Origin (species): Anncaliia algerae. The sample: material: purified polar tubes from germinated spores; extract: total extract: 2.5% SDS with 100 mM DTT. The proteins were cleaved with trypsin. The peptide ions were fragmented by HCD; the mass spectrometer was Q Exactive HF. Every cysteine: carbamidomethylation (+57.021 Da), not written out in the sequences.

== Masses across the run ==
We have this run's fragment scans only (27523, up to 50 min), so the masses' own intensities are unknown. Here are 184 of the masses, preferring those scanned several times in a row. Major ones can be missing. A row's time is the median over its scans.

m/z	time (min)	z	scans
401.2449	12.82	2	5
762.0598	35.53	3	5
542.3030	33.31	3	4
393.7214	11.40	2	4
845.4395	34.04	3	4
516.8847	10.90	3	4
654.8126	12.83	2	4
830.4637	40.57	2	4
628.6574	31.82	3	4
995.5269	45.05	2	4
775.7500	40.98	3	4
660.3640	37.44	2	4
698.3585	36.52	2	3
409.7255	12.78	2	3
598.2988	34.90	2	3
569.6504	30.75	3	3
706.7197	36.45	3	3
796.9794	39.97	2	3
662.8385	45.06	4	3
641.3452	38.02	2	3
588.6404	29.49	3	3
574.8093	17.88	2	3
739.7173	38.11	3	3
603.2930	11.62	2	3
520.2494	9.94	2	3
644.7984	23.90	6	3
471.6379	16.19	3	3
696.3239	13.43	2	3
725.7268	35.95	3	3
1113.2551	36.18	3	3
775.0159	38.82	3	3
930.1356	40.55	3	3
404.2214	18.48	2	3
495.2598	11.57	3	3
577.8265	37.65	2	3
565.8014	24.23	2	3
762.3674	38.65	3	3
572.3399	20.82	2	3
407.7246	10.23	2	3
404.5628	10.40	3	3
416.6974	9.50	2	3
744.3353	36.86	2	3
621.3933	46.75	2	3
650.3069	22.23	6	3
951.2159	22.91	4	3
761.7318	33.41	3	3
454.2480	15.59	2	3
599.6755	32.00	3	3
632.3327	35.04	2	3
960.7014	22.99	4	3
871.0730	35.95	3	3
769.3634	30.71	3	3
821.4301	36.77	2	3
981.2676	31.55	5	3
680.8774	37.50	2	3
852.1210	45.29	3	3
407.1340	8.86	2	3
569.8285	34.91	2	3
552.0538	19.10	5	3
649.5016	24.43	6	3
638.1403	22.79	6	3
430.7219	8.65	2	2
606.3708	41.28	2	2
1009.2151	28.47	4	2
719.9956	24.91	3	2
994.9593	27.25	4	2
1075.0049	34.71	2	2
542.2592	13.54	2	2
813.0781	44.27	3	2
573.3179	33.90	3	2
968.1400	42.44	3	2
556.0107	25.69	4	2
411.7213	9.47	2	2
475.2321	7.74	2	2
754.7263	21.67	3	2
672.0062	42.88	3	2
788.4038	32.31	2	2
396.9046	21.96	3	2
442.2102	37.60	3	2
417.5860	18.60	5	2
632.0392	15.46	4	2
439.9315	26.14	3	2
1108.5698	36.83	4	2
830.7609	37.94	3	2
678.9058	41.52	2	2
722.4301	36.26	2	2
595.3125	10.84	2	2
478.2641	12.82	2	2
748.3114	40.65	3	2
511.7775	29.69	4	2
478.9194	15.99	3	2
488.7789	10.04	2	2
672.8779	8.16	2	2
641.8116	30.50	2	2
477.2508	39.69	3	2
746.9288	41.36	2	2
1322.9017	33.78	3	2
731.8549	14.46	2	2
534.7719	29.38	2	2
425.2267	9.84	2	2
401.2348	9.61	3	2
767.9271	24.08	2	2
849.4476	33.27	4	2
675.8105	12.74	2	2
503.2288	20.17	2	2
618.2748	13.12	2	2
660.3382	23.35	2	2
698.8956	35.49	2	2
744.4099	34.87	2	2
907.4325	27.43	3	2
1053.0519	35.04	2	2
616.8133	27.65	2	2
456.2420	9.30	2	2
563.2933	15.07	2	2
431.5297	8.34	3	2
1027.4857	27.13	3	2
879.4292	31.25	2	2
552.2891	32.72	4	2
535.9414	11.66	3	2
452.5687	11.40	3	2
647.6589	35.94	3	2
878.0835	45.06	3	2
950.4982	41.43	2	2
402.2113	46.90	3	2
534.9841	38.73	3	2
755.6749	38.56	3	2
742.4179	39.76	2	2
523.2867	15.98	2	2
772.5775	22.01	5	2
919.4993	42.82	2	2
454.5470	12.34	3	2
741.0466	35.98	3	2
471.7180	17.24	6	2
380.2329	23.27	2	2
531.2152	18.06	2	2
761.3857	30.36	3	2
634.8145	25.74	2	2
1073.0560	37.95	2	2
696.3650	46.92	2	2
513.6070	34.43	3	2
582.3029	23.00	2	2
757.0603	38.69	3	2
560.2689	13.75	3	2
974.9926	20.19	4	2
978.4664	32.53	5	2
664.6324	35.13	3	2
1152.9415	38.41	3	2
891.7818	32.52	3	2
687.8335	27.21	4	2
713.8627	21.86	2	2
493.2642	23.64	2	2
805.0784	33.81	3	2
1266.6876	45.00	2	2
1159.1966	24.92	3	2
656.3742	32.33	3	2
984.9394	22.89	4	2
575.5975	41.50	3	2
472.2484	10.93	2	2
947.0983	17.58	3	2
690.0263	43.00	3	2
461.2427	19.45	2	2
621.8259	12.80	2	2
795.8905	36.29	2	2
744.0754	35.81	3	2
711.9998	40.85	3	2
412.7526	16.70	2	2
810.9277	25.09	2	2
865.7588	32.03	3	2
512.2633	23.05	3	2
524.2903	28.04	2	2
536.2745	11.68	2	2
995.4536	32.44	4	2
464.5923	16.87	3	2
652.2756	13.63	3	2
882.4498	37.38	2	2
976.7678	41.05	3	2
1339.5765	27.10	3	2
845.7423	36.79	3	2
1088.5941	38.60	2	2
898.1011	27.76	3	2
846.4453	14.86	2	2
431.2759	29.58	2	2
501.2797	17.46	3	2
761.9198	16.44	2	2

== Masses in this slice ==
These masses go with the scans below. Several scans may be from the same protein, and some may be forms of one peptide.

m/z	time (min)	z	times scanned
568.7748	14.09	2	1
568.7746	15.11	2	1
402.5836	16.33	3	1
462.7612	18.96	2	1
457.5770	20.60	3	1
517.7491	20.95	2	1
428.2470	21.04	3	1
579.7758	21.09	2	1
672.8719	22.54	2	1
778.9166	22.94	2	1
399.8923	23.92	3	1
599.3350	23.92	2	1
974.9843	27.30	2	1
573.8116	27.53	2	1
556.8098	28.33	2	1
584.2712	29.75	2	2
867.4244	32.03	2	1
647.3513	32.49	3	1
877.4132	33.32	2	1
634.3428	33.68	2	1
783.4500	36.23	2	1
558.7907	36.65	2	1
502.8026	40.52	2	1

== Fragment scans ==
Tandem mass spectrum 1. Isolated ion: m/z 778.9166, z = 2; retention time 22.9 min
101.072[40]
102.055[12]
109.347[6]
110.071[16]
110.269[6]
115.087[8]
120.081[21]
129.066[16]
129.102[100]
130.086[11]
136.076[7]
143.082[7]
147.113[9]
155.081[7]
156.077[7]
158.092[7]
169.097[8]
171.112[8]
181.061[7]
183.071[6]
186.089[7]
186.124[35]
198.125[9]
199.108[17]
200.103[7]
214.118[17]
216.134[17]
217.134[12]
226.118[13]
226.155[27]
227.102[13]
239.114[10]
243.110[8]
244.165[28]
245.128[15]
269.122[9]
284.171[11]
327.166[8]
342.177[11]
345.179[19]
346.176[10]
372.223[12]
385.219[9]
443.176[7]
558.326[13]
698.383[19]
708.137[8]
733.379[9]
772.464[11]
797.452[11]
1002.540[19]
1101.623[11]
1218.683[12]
Assigned peaks: y1 +K (147.113), y2 +P (244.165), y5 +TNV (558.326), y7 +TI (772.464), y9 +TE (1002.540), y10 +V (1101.623), b2 +NV (214.118), b3 +Q (342.177), y1-H2O (129.102), y1-NH3 (130.086), y2-H2O (226.155), a2 (186.124), imm Q (101.072), imm E (102.055)
Interpretation: NVQNVTETITNVPK [99%]
Protein: GTP-binding protein YchF (H312_01128, A0A059F3B2)

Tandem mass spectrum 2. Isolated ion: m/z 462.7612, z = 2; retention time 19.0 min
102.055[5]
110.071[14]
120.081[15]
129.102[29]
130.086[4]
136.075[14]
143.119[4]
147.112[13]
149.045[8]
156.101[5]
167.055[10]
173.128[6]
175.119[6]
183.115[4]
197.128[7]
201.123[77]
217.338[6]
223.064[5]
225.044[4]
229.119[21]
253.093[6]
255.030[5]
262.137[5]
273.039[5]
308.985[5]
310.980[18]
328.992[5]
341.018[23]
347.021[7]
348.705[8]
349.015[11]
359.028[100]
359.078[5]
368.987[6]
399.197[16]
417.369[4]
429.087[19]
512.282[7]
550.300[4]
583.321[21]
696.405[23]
Assigned peaks: y1 +K (147.112), y2 +D (262.137), y3 +H (399.197), y4 +L (512.282), y5 +A (583.321), y6 +L (696.405), y6^2 (348.705), b2 +DI (229.119), y1-H2O (129.102), y1-NH3 (130.086), a2 (201.123), imm H (110.071)
Interpretation: DILALHDK [99%]
Protein: Cullin family profile domain-containing protein (H312_00744, A0A059F3Q7)

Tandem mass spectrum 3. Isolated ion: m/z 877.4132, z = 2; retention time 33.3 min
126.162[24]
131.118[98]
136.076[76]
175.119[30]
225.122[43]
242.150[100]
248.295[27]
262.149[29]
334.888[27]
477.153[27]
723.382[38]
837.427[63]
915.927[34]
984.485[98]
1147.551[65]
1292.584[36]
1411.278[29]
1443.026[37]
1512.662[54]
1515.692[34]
Assigned peaks: y1 +R (175.119), y2 +S (262.149), y6 (723.382), y7 +N (837.427), y8 +F (984.485), y9 +Y (1147.551), y12 +SDY (1512.662), b2 +LQ (242.150), y10-H2O (1292.584), b2-NH3 (225.122), imm Y (136.076)
Interpretation: LQSDYYFNSFNISR [99%]
Protein: Cullin family profile domain-containing protein (H312_00744, A0A059F3Q7)

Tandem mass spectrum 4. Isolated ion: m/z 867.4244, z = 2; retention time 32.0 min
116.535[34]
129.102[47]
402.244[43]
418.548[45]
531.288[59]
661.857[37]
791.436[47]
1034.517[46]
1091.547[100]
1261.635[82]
Assigned peaks: y3 +NIR (402.244), y4 +E (531.288), y6 +FL (791.436), y8 +NE (1034.517), y9 +G (1091.547), y11 +GL (1261.635)
Interpretation: GASEGAGLGNEFLENIR [90%]
Protein: GTP-binding protein YchF (H312_01128, A0A059F3B2)

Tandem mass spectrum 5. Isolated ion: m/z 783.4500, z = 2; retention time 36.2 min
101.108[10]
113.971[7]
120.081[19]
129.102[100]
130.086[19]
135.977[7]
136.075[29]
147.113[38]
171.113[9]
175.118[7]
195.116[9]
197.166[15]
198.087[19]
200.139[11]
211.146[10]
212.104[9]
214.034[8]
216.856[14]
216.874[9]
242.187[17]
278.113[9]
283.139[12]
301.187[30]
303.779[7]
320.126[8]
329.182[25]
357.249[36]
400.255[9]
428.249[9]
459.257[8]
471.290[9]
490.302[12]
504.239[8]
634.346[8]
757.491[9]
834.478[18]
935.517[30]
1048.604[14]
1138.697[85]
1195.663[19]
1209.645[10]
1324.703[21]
Assigned peaks: y1 +K (147.113), y3 +PL (357.249), y4 +N (471.290), y5 +Y (634.346), y7 +SL (834.478), y8 +T (935.517), y9 +L (1048.604), y10 +F (1195.663), y11 +E (1324.703), b2 +KL (242.187), b10 (1209.645), y1-H2O (129.102), y1-NH3 (130.086), y8-H2O^2 (459.257), a1 (101.108), int. NP (212.104), int. YN (278.113), imm F (120.081), imm Y (136.075)
Interpretation: KLEFLTSLYNPLK [99%]
Protein: GTP-binding protein YchF (H312_01128, A0A059F3B2)

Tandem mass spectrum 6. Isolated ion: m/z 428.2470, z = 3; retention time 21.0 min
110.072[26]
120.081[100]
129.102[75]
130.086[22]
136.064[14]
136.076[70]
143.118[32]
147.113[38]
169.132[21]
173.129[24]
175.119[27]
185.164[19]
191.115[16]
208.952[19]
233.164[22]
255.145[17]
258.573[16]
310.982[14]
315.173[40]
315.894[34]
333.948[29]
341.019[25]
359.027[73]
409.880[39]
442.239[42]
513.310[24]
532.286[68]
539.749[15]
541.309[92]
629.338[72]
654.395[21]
Assigned peaks: no ion series assigned
Interpretation: unidentified

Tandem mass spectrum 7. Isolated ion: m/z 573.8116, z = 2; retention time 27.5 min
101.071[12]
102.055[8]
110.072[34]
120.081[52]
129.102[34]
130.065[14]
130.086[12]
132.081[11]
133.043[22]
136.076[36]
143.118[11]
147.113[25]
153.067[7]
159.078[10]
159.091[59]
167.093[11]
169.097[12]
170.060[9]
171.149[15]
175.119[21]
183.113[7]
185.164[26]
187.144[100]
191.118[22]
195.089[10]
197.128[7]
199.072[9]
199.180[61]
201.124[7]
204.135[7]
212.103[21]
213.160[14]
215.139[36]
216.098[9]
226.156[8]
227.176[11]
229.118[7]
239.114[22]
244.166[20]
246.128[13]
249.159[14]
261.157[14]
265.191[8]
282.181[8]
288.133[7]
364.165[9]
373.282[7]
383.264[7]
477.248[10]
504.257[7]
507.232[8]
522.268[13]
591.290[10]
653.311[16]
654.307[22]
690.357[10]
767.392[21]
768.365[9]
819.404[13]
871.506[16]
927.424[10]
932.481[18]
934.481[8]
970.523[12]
Assigned peaks: y1 +K (147.113), y2 +N (261.157), y4 +GW (504.257), y5 +S (591.290), y6 +V (690.357), y7 +E (819.404), y8 +L (932.481), b2 +TI (215.139), y1-H2O (129.102), y1-NH3 (130.086), b2-H2O (197.128), a2 (187.144), imm E (102.055), imm W (159.091)
Interpretation: TILEVSGWNK [99%]
Protein: Uncharacterized protein (H312_02927, A0A059EY99)

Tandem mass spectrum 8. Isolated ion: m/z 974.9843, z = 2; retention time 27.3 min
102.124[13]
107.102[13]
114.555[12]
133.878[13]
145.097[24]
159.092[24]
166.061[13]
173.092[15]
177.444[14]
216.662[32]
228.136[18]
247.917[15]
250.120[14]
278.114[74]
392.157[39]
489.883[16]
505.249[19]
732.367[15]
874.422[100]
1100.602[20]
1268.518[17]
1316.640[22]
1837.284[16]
Assigned peaks: y8 (874.422), y10 +II (1100.602), b2 +NY (278.114), b3 +N (392.157), b4 +I (505.249), a2 (250.120), int. NI (228.136)
Interpretation: NYNIQSEIIPSDSNNLK [90%]
Protein: Uncharacterized protein (H312_00145, A0A059F5U5)

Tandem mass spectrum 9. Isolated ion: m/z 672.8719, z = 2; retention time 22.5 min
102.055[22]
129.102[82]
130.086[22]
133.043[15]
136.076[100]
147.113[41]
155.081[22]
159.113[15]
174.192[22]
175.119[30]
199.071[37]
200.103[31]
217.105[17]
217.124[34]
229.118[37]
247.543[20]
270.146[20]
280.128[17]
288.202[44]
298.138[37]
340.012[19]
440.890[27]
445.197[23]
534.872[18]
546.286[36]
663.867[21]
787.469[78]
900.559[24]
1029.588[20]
Assigned peaks: y1 +R (175.119), y2 +L (288.202), y4 +EE (546.286), y6 +IK (787.469), y7 +I (900.559), y8 +E (1029.588), b4 (445.197), b2-H2O (199.071), b3-H2O (298.138), a1 (102.055), precursor-H2O^2 (663.867), int. VE (229.118)
Interpretation: ESVEIIKEELR [95%]
Protein: GTP-binding protein YchF (H312_01128, A0A059F3B2)

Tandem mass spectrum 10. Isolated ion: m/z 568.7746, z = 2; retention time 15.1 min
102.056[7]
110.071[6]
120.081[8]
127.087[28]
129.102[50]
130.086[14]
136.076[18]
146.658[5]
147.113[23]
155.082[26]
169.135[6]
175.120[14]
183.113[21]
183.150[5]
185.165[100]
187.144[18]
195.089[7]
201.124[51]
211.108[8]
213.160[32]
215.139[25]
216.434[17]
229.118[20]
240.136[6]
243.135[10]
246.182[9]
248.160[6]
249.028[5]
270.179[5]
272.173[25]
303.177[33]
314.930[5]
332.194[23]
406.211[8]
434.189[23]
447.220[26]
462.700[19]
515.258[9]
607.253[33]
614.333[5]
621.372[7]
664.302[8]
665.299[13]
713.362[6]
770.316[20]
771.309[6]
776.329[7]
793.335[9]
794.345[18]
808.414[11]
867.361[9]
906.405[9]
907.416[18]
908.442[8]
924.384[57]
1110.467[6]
Assigned peaks: y1 +K (147.113), y3 +GQ (332.194), y4 +D (447.220), y5 +C (607.253), y6 +Y (770.316), y7 +P (867.361), y7^2 (434.189), y8 +G (924.384), y8^2 (462.700), b2 +LV (213.160), b3 +G (270.179), y1-H2O (129.102), y1-NH3 (130.086), a2 (185.165), int. GP-CO (127.087), int. GP (155.082), imm Y (136.076)
Interpretation: LVGPYCDGQK [99%]
Protein: Glycoside hydrolase family 19 catalytic domain-containing protein (H312_03195, A0A059EWX7)

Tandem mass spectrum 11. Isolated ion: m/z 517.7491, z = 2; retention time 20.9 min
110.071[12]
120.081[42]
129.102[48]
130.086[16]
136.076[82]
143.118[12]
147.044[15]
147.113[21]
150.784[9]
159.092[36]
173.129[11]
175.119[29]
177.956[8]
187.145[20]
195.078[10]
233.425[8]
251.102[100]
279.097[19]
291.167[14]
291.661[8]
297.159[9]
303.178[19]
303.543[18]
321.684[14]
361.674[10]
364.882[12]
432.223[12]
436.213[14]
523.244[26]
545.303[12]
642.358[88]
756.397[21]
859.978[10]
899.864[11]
Assigned peaks: y1 +R (175.119), y2 +Q (303.178), y3 +E (432.223), y4 +L (545.303), y5 +P (642.358), y5^2 (321.684), y6 +N (756.397), b2 +DY (279.097), a2 (251.102), imm Y (136.076)
Interpretation: DYNPLEQR [99%]
Protein: histidine--tRNA ligase (H312_01197, A0A059F1Z8)

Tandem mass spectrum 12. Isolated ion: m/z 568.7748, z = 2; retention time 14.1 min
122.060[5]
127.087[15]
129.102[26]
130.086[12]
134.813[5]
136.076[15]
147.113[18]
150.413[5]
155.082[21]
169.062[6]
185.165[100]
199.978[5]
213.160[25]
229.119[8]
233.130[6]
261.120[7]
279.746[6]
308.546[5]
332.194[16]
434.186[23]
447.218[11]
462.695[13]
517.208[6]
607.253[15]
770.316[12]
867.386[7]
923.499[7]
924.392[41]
Same precursor as scan 10. Recurring here: scan 10's y1, y3, y4, y5, y6, y7^2, y8 and y8^2.
Assigned peaks: y1 +K (147.113), y3 +GQ (332.194), y4 +D (447.218), y5 +C (607.253), y6 +Y (770.316), y7^2 +P (434.186), y8 +G (924.392), y8^2 (462.695), b2 +LV (213.160), y1-H2O (129.102), y1-NH3 (130.086), a2 (185.165), int. GP-CO (127.087), int. GP (155.082), imm Y (136.076)
Interpretation: LVGPYCDGQK [99%]
Protein: Glycoside hydrolase family 19 catalytic domain-containing protein (H312_03195, A0A059EWX7)

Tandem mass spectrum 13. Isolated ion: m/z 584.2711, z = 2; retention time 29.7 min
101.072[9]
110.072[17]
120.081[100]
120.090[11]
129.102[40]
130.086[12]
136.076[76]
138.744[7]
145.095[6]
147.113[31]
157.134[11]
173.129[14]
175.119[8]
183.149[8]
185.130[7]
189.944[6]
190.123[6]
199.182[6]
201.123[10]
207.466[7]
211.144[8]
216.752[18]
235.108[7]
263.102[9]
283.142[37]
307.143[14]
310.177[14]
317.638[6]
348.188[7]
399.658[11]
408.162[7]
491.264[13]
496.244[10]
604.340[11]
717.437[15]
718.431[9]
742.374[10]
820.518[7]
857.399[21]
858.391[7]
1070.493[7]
Assigned peaks: y1 +K (147.113), y2 +Y (310.177), y4 +GE (496.244), y6 +FV (742.374), y7 +D (857.399), y1-H2O (129.102), y1-NH3 (130.086), b3-H2O (408.162), a2 (283.142), int. DF-CO (235.108), int. DF (263.102), imm F (120.081), imm Y (136.076)
Interpretation: FYDFVGEYK [99%]
Protein: Uncharacterized protein (H312_02927, A0A059EY99)

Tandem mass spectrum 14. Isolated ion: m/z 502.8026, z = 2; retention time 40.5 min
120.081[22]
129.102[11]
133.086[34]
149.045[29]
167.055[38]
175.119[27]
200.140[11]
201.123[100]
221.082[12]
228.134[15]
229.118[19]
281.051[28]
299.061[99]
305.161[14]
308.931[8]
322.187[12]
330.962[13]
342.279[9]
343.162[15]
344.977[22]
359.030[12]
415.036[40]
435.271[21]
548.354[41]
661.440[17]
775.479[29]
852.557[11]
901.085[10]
Assigned peaks: y1 +R (175.119), y2 +F (322.187), y3 +I (435.271), y4 +I (548.354), y5 +L (661.440), y6 +N (775.479), b2 +DL (229.118), b3 +N (343.162), y2-NH3 (305.161), a2 (201.123), int. LN-CO (200.140), int. LN (228.134), imm F (120.081)
Interpretation: DLNLIIFR selected as M+1 [99%]
Protein: Kinetochore protein NDC80 (H312_00064, A0A059F602)

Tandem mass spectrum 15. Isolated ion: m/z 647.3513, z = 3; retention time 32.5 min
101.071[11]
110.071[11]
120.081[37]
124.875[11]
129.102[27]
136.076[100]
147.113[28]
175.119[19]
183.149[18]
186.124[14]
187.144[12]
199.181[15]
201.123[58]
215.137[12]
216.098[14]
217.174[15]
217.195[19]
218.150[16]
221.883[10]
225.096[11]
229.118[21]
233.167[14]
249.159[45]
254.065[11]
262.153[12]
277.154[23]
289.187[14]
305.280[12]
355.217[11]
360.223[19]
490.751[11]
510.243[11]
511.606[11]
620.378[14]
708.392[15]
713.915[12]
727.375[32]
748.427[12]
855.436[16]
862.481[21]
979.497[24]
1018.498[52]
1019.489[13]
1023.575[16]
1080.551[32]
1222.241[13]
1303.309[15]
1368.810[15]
Assigned peaks: y1 +K (147.113), y2 +A (218.150), y3 +A (289.187), y4 +A (360.223), y6 +FI (620.378), y7 +Q (748.427), y8 +N (862.481), b8 (979.497), y1-H2O (129.102), y2-NH3 (201.123), a2 (183.149), int. PFHQ (510.243), imm Q (101.071), imm H (110.071), imm F (120.081)
Interpretation: LPFHQIENVNQFIAAAK [99%]
Protein: Calponin-homology (CH) domain-containing protein (H312_01769, A0A059F137)

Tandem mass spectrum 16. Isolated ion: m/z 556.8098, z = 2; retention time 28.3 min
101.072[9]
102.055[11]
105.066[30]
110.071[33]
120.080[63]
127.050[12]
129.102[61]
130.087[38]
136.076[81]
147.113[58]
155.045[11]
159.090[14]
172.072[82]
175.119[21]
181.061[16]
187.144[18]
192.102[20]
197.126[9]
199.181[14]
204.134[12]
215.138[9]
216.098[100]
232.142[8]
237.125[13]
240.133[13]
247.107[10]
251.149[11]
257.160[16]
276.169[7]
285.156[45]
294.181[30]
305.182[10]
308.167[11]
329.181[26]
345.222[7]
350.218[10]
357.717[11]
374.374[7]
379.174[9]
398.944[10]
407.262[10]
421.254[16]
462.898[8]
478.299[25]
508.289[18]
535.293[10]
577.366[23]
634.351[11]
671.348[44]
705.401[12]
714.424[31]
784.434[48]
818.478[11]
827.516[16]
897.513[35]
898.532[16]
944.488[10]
Assigned peaks: y1 +R (175.119), y2 +G (232.142), y3 +L (345.222), y4 +Y (508.289), y5 +Y (671.348), y6 +L (784.434), y7 +I (897.513), b2 +SQ (216.098), b3 +I (329.181), imm Q (101.072), imm Y (136.076)
Interpretation: SQILYYLGR [99%]
Protein: Uncharacterized protein (H312_00145, A0A059F5U5)

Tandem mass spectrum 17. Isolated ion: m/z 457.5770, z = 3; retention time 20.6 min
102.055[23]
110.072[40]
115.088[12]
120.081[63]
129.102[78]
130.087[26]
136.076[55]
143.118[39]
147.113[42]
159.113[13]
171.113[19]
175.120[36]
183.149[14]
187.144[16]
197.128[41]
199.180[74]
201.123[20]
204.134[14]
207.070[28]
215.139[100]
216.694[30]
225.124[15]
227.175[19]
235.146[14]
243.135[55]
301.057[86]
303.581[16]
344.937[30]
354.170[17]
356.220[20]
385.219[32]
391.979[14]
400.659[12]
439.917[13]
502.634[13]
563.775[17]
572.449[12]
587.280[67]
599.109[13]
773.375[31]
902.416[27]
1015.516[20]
Assigned peaks: y1 +K (147.113), y3 +TH (385.219), y5 +SD (587.280), y7 +SV (773.375), y8 +E (902.416), y9 +L (1015.516), b2 +IL (227.175), b3 +E (356.220), y1-H2O (129.102), y1-NH3 (130.087), y10-H2O^2 (563.775), a2 (199.180), imm E (102.055), imm H (110.072)
Interpretation: ILELESVSDTHK [99%]
Protein: Uncharacterized protein (H312_00145, A0A059F5U5)

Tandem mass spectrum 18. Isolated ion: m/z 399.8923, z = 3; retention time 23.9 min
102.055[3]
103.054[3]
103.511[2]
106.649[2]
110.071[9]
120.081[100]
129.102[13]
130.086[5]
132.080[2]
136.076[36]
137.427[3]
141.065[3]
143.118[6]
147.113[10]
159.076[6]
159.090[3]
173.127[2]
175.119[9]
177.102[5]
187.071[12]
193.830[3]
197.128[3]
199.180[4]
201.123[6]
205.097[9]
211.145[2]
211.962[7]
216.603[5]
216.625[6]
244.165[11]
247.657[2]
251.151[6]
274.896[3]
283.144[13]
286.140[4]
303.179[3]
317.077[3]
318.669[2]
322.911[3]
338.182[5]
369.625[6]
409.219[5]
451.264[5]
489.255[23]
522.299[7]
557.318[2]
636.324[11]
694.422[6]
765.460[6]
Assigned peaks: y1 +K (147.113), y2 +P (244.165), y4^2 +HL (247.657), y6 +SI (694.422), y7 +A (765.460), b2 +FG (205.097), y1-H2O (129.102), y1-NH3 (130.086), a2 (177.102), int. GEV (286.140), int. SIH (338.182), int. ASIH (409.219), int. SIHL (451.264), imm E (102.055), imm H (110.071), imm F (120.081)
Interpretation: FGEVASIHLPK [99%]
Protein: RRM domain-containing protein (H312_02179, A0A059F094)

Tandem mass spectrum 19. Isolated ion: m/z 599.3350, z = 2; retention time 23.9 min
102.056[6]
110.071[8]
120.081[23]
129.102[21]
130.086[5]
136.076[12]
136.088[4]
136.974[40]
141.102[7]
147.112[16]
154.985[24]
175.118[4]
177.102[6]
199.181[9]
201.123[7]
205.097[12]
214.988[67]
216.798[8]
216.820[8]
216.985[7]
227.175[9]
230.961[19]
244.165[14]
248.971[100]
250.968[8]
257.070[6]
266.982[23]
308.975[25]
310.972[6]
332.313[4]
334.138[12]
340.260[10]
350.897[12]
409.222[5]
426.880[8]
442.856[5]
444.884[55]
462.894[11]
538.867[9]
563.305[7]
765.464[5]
Same neutral mass as scan 18, in a different charge state and at about the same time. Recurring here: that scan's b2, y1, y2 and y7.
Assigned peaks: y1 +K (147.112), y2 +P (244.165), y7 (765.464), b2 +FG (205.097), b3 +E (334.138), y1-H2O (129.102), y1-NH3 (130.086), a2 (177.102), imm E (102.056), imm H (110.071), imm F (120.081)
Interpretation: FGEVASIHLPK [99%]
Protein: RRM domain-containing protein (H312_02179, A0A059F094)

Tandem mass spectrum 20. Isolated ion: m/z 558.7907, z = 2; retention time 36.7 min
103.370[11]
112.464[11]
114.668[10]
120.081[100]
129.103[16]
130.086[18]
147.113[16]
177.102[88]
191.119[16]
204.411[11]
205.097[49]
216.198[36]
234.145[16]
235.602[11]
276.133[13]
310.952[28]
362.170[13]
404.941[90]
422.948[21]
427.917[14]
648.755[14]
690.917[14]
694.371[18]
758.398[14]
Assigned peaks: y1 +K (147.113), y2 +S (234.145), y6 (694.371), b2 +GF (205.097), b3 +A (276.133), y1-H2O (129.103), y1-NH3 (130.086), a2 (177.102), int. FVD (362.170), imm F (120.081)
Interpretation: GFAFVDFVSK [99%]
Protein: RRM domain-containing protein (H312_02179, A0A059F094)

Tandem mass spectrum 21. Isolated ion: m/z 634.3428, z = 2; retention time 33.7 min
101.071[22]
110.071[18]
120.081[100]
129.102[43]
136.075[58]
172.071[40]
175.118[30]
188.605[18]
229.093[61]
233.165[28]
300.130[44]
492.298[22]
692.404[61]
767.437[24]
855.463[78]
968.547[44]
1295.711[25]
Assigned peaks: y1 +R (175.118), y4 +GFI (492.298), y6 +SL (692.404), y7 +Y (855.463), y8 +L (968.547), b2 +NG (172.071), b3 +G (229.093), b4 +A (300.130), imm F (120.081), imm Y (136.075)
Interpretation: NGGALYSLGFIR [99%]
Protein: Uncharacterized protein (H312_02927, A0A059EY99)

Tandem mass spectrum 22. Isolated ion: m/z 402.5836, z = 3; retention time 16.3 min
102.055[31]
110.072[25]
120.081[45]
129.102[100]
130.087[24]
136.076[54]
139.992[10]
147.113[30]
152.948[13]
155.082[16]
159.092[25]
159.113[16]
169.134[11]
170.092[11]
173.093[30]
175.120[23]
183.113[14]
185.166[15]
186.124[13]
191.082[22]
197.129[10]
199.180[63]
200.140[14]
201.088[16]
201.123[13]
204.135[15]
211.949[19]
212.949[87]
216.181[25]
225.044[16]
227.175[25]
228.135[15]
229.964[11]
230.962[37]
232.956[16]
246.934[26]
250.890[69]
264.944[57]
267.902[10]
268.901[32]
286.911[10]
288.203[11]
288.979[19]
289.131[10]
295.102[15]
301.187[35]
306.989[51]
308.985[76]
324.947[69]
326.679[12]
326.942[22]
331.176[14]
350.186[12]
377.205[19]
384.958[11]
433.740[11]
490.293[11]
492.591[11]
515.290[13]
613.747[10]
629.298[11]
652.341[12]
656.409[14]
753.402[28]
Assigned peaks: y1 +K (147.113), y4 +DRP (515.290), y5 +H (652.341), y5^2 (326.679), y6 +T (753.402), y6^2 (377.205), y7^2 +L (433.740), y8^2 +L (490.293), b2 +IL (227.175), y1-H2O (129.102), y1-NH3 (130.087), a2 (199.180), imm H (110.072)
Interpretation: ILLLTHDRPK [99%]
Protein: Cullin family profile domain-containing protein (H312_00744, A0A059F3Q7)

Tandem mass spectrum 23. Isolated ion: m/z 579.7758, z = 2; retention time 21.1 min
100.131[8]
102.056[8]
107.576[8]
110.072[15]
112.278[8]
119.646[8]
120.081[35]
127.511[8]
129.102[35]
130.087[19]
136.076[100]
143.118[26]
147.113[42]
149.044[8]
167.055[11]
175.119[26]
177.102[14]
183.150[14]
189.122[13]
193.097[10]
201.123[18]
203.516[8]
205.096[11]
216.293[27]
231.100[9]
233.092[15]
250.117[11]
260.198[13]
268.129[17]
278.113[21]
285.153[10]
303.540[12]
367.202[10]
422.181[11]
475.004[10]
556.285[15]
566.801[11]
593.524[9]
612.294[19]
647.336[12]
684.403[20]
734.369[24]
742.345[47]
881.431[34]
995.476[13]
Assigned peaks: y1 +R (175.119), y5 (647.336), y6 +S (734.369), y7 +F (881.431), y8 +N (995.476), b2 +YN (278.113), a2 (250.117), imm E (102.056), imm F (120.081), imm Y (136.076)
Interpretation: YNFSEETLR [99%]
Protein: Calponin-homology (CH) domain-containing protein (H312_01769, A0A059F137)

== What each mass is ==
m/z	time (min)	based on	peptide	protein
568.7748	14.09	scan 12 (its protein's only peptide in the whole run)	LVGPYCDGQK	Glycoside hydrolase family 19 catalytic domain-containing protein (A0A059EWX7) (rests on one peptide)
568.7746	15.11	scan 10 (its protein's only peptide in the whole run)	LVGPYCDGQK	Glycoside hydrolase family 19 catalytic domain-containing protein (A0A059EWX7) (rests on one peptide)
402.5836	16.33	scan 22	ILLLTHDRPK	Cullin family profile domain-containing protein (A0A059F3Q7)
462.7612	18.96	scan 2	DILALHDK	Cullin family profile domain-containing protein (A0A059F3Q7)
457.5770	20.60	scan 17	ILELESVSDTHK	Uncharacterized protein (A0A059F5U5)
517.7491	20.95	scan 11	DYNPLEQR	histidine--tRNA ligase (A0A059F1Z8)
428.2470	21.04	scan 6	unlabelled	-
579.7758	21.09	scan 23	YNFSEETLR	Calponin-homology (CH) domain-containing protein (A0A059F137)
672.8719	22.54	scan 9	ESVEIIKEELR	GTP-binding protein YchF (A0A059F3B2)
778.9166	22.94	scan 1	NVQNVTETITNVPK	GTP-binding protein YchF (A0A059F3B2)
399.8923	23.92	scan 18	FGEVASIHLPK	RRM domain-containing protein (A0A059F094)
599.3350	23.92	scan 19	FGEVASIHLPK	RRM domain-containing protein (A0A059F094)
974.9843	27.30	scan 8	NYNIQSEIIPSDSNNLK	Uncharacterized protein (A0A059F5U5)
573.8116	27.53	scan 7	TILEVSGWNK	Uncharacterized protein (A0A059EY99)
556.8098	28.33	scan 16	SQILYYLGR	Uncharacterized protein (A0A059F5U5)
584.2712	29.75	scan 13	FYDFVGEYK	Uncharacterized protein (A0A059EY99)
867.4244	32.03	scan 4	GASEGAGLGNEFLENIR	GTP-binding protein YchF (A0A059F3B2)
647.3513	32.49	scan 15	LPFHQIENVNQFIAAAK	Calponin-homology (CH) domain-containing protein (A0A059F137)
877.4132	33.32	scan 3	LQSDYYFNSFNISR	Cullin family profile domain-containing protein (A0A059F3Q7)
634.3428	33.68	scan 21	NGGALYSLGFIR	Uncharacterized protein (A0A059EY99)
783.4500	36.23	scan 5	KLEFLTSLYNPLK	GTP-binding protein YchF (A0A059F3B2)
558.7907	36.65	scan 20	GFAFVDFVSK	RRM domain-containing protein (A0A059F094)
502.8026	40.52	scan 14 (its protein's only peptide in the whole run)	DLNLIIFR selected as M+1	Kinetochore protein NDC80 (A0A059F602) (rests on one peptide)

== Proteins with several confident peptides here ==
- Scans 1, 4, 5 and 9: 4 peptides of GTP-binding protein YchF (H312_01128, A0A059F3B2). These scans cover residues 59-71, 88-104, 123-133 and 231-244 of its 378 residues.
- Scans 2, 3 and 22: 3 peptides of Cullin family profile domain-containing protein (H312_00744, A0A059F3Q7). These scans cover residues 89-102, 169-176 and 376-385 of its 535 residues.
- Scans 7, 13 and 21: 3 peptides of Uncharacterized protein (H312_02927, A0A059EY99). These scans cover residues 144-152, 246-255 and 289-300 of its 731 residues.
- Scans 8, 16 and 17: 3 peptides of Uncharacterized protein (H312_00145, A0A059F5U5). These scans cover residues 16-27, 83-91 and 261-277 of its 337 residues.
- Scans 15 and 23: 2 peptides of Calponin-homology (CH) domain-containing protein (H312_01769, A0A059F137). These scans cover residues 54-70 and 125-133 of its 175 residues.
- Scans 18, 19 and 20: 2 peptides of RRM domain-containing protein (H312_02179, A0A059F094). These scans cover residues 328-338 and 347-356 of its 502 residues.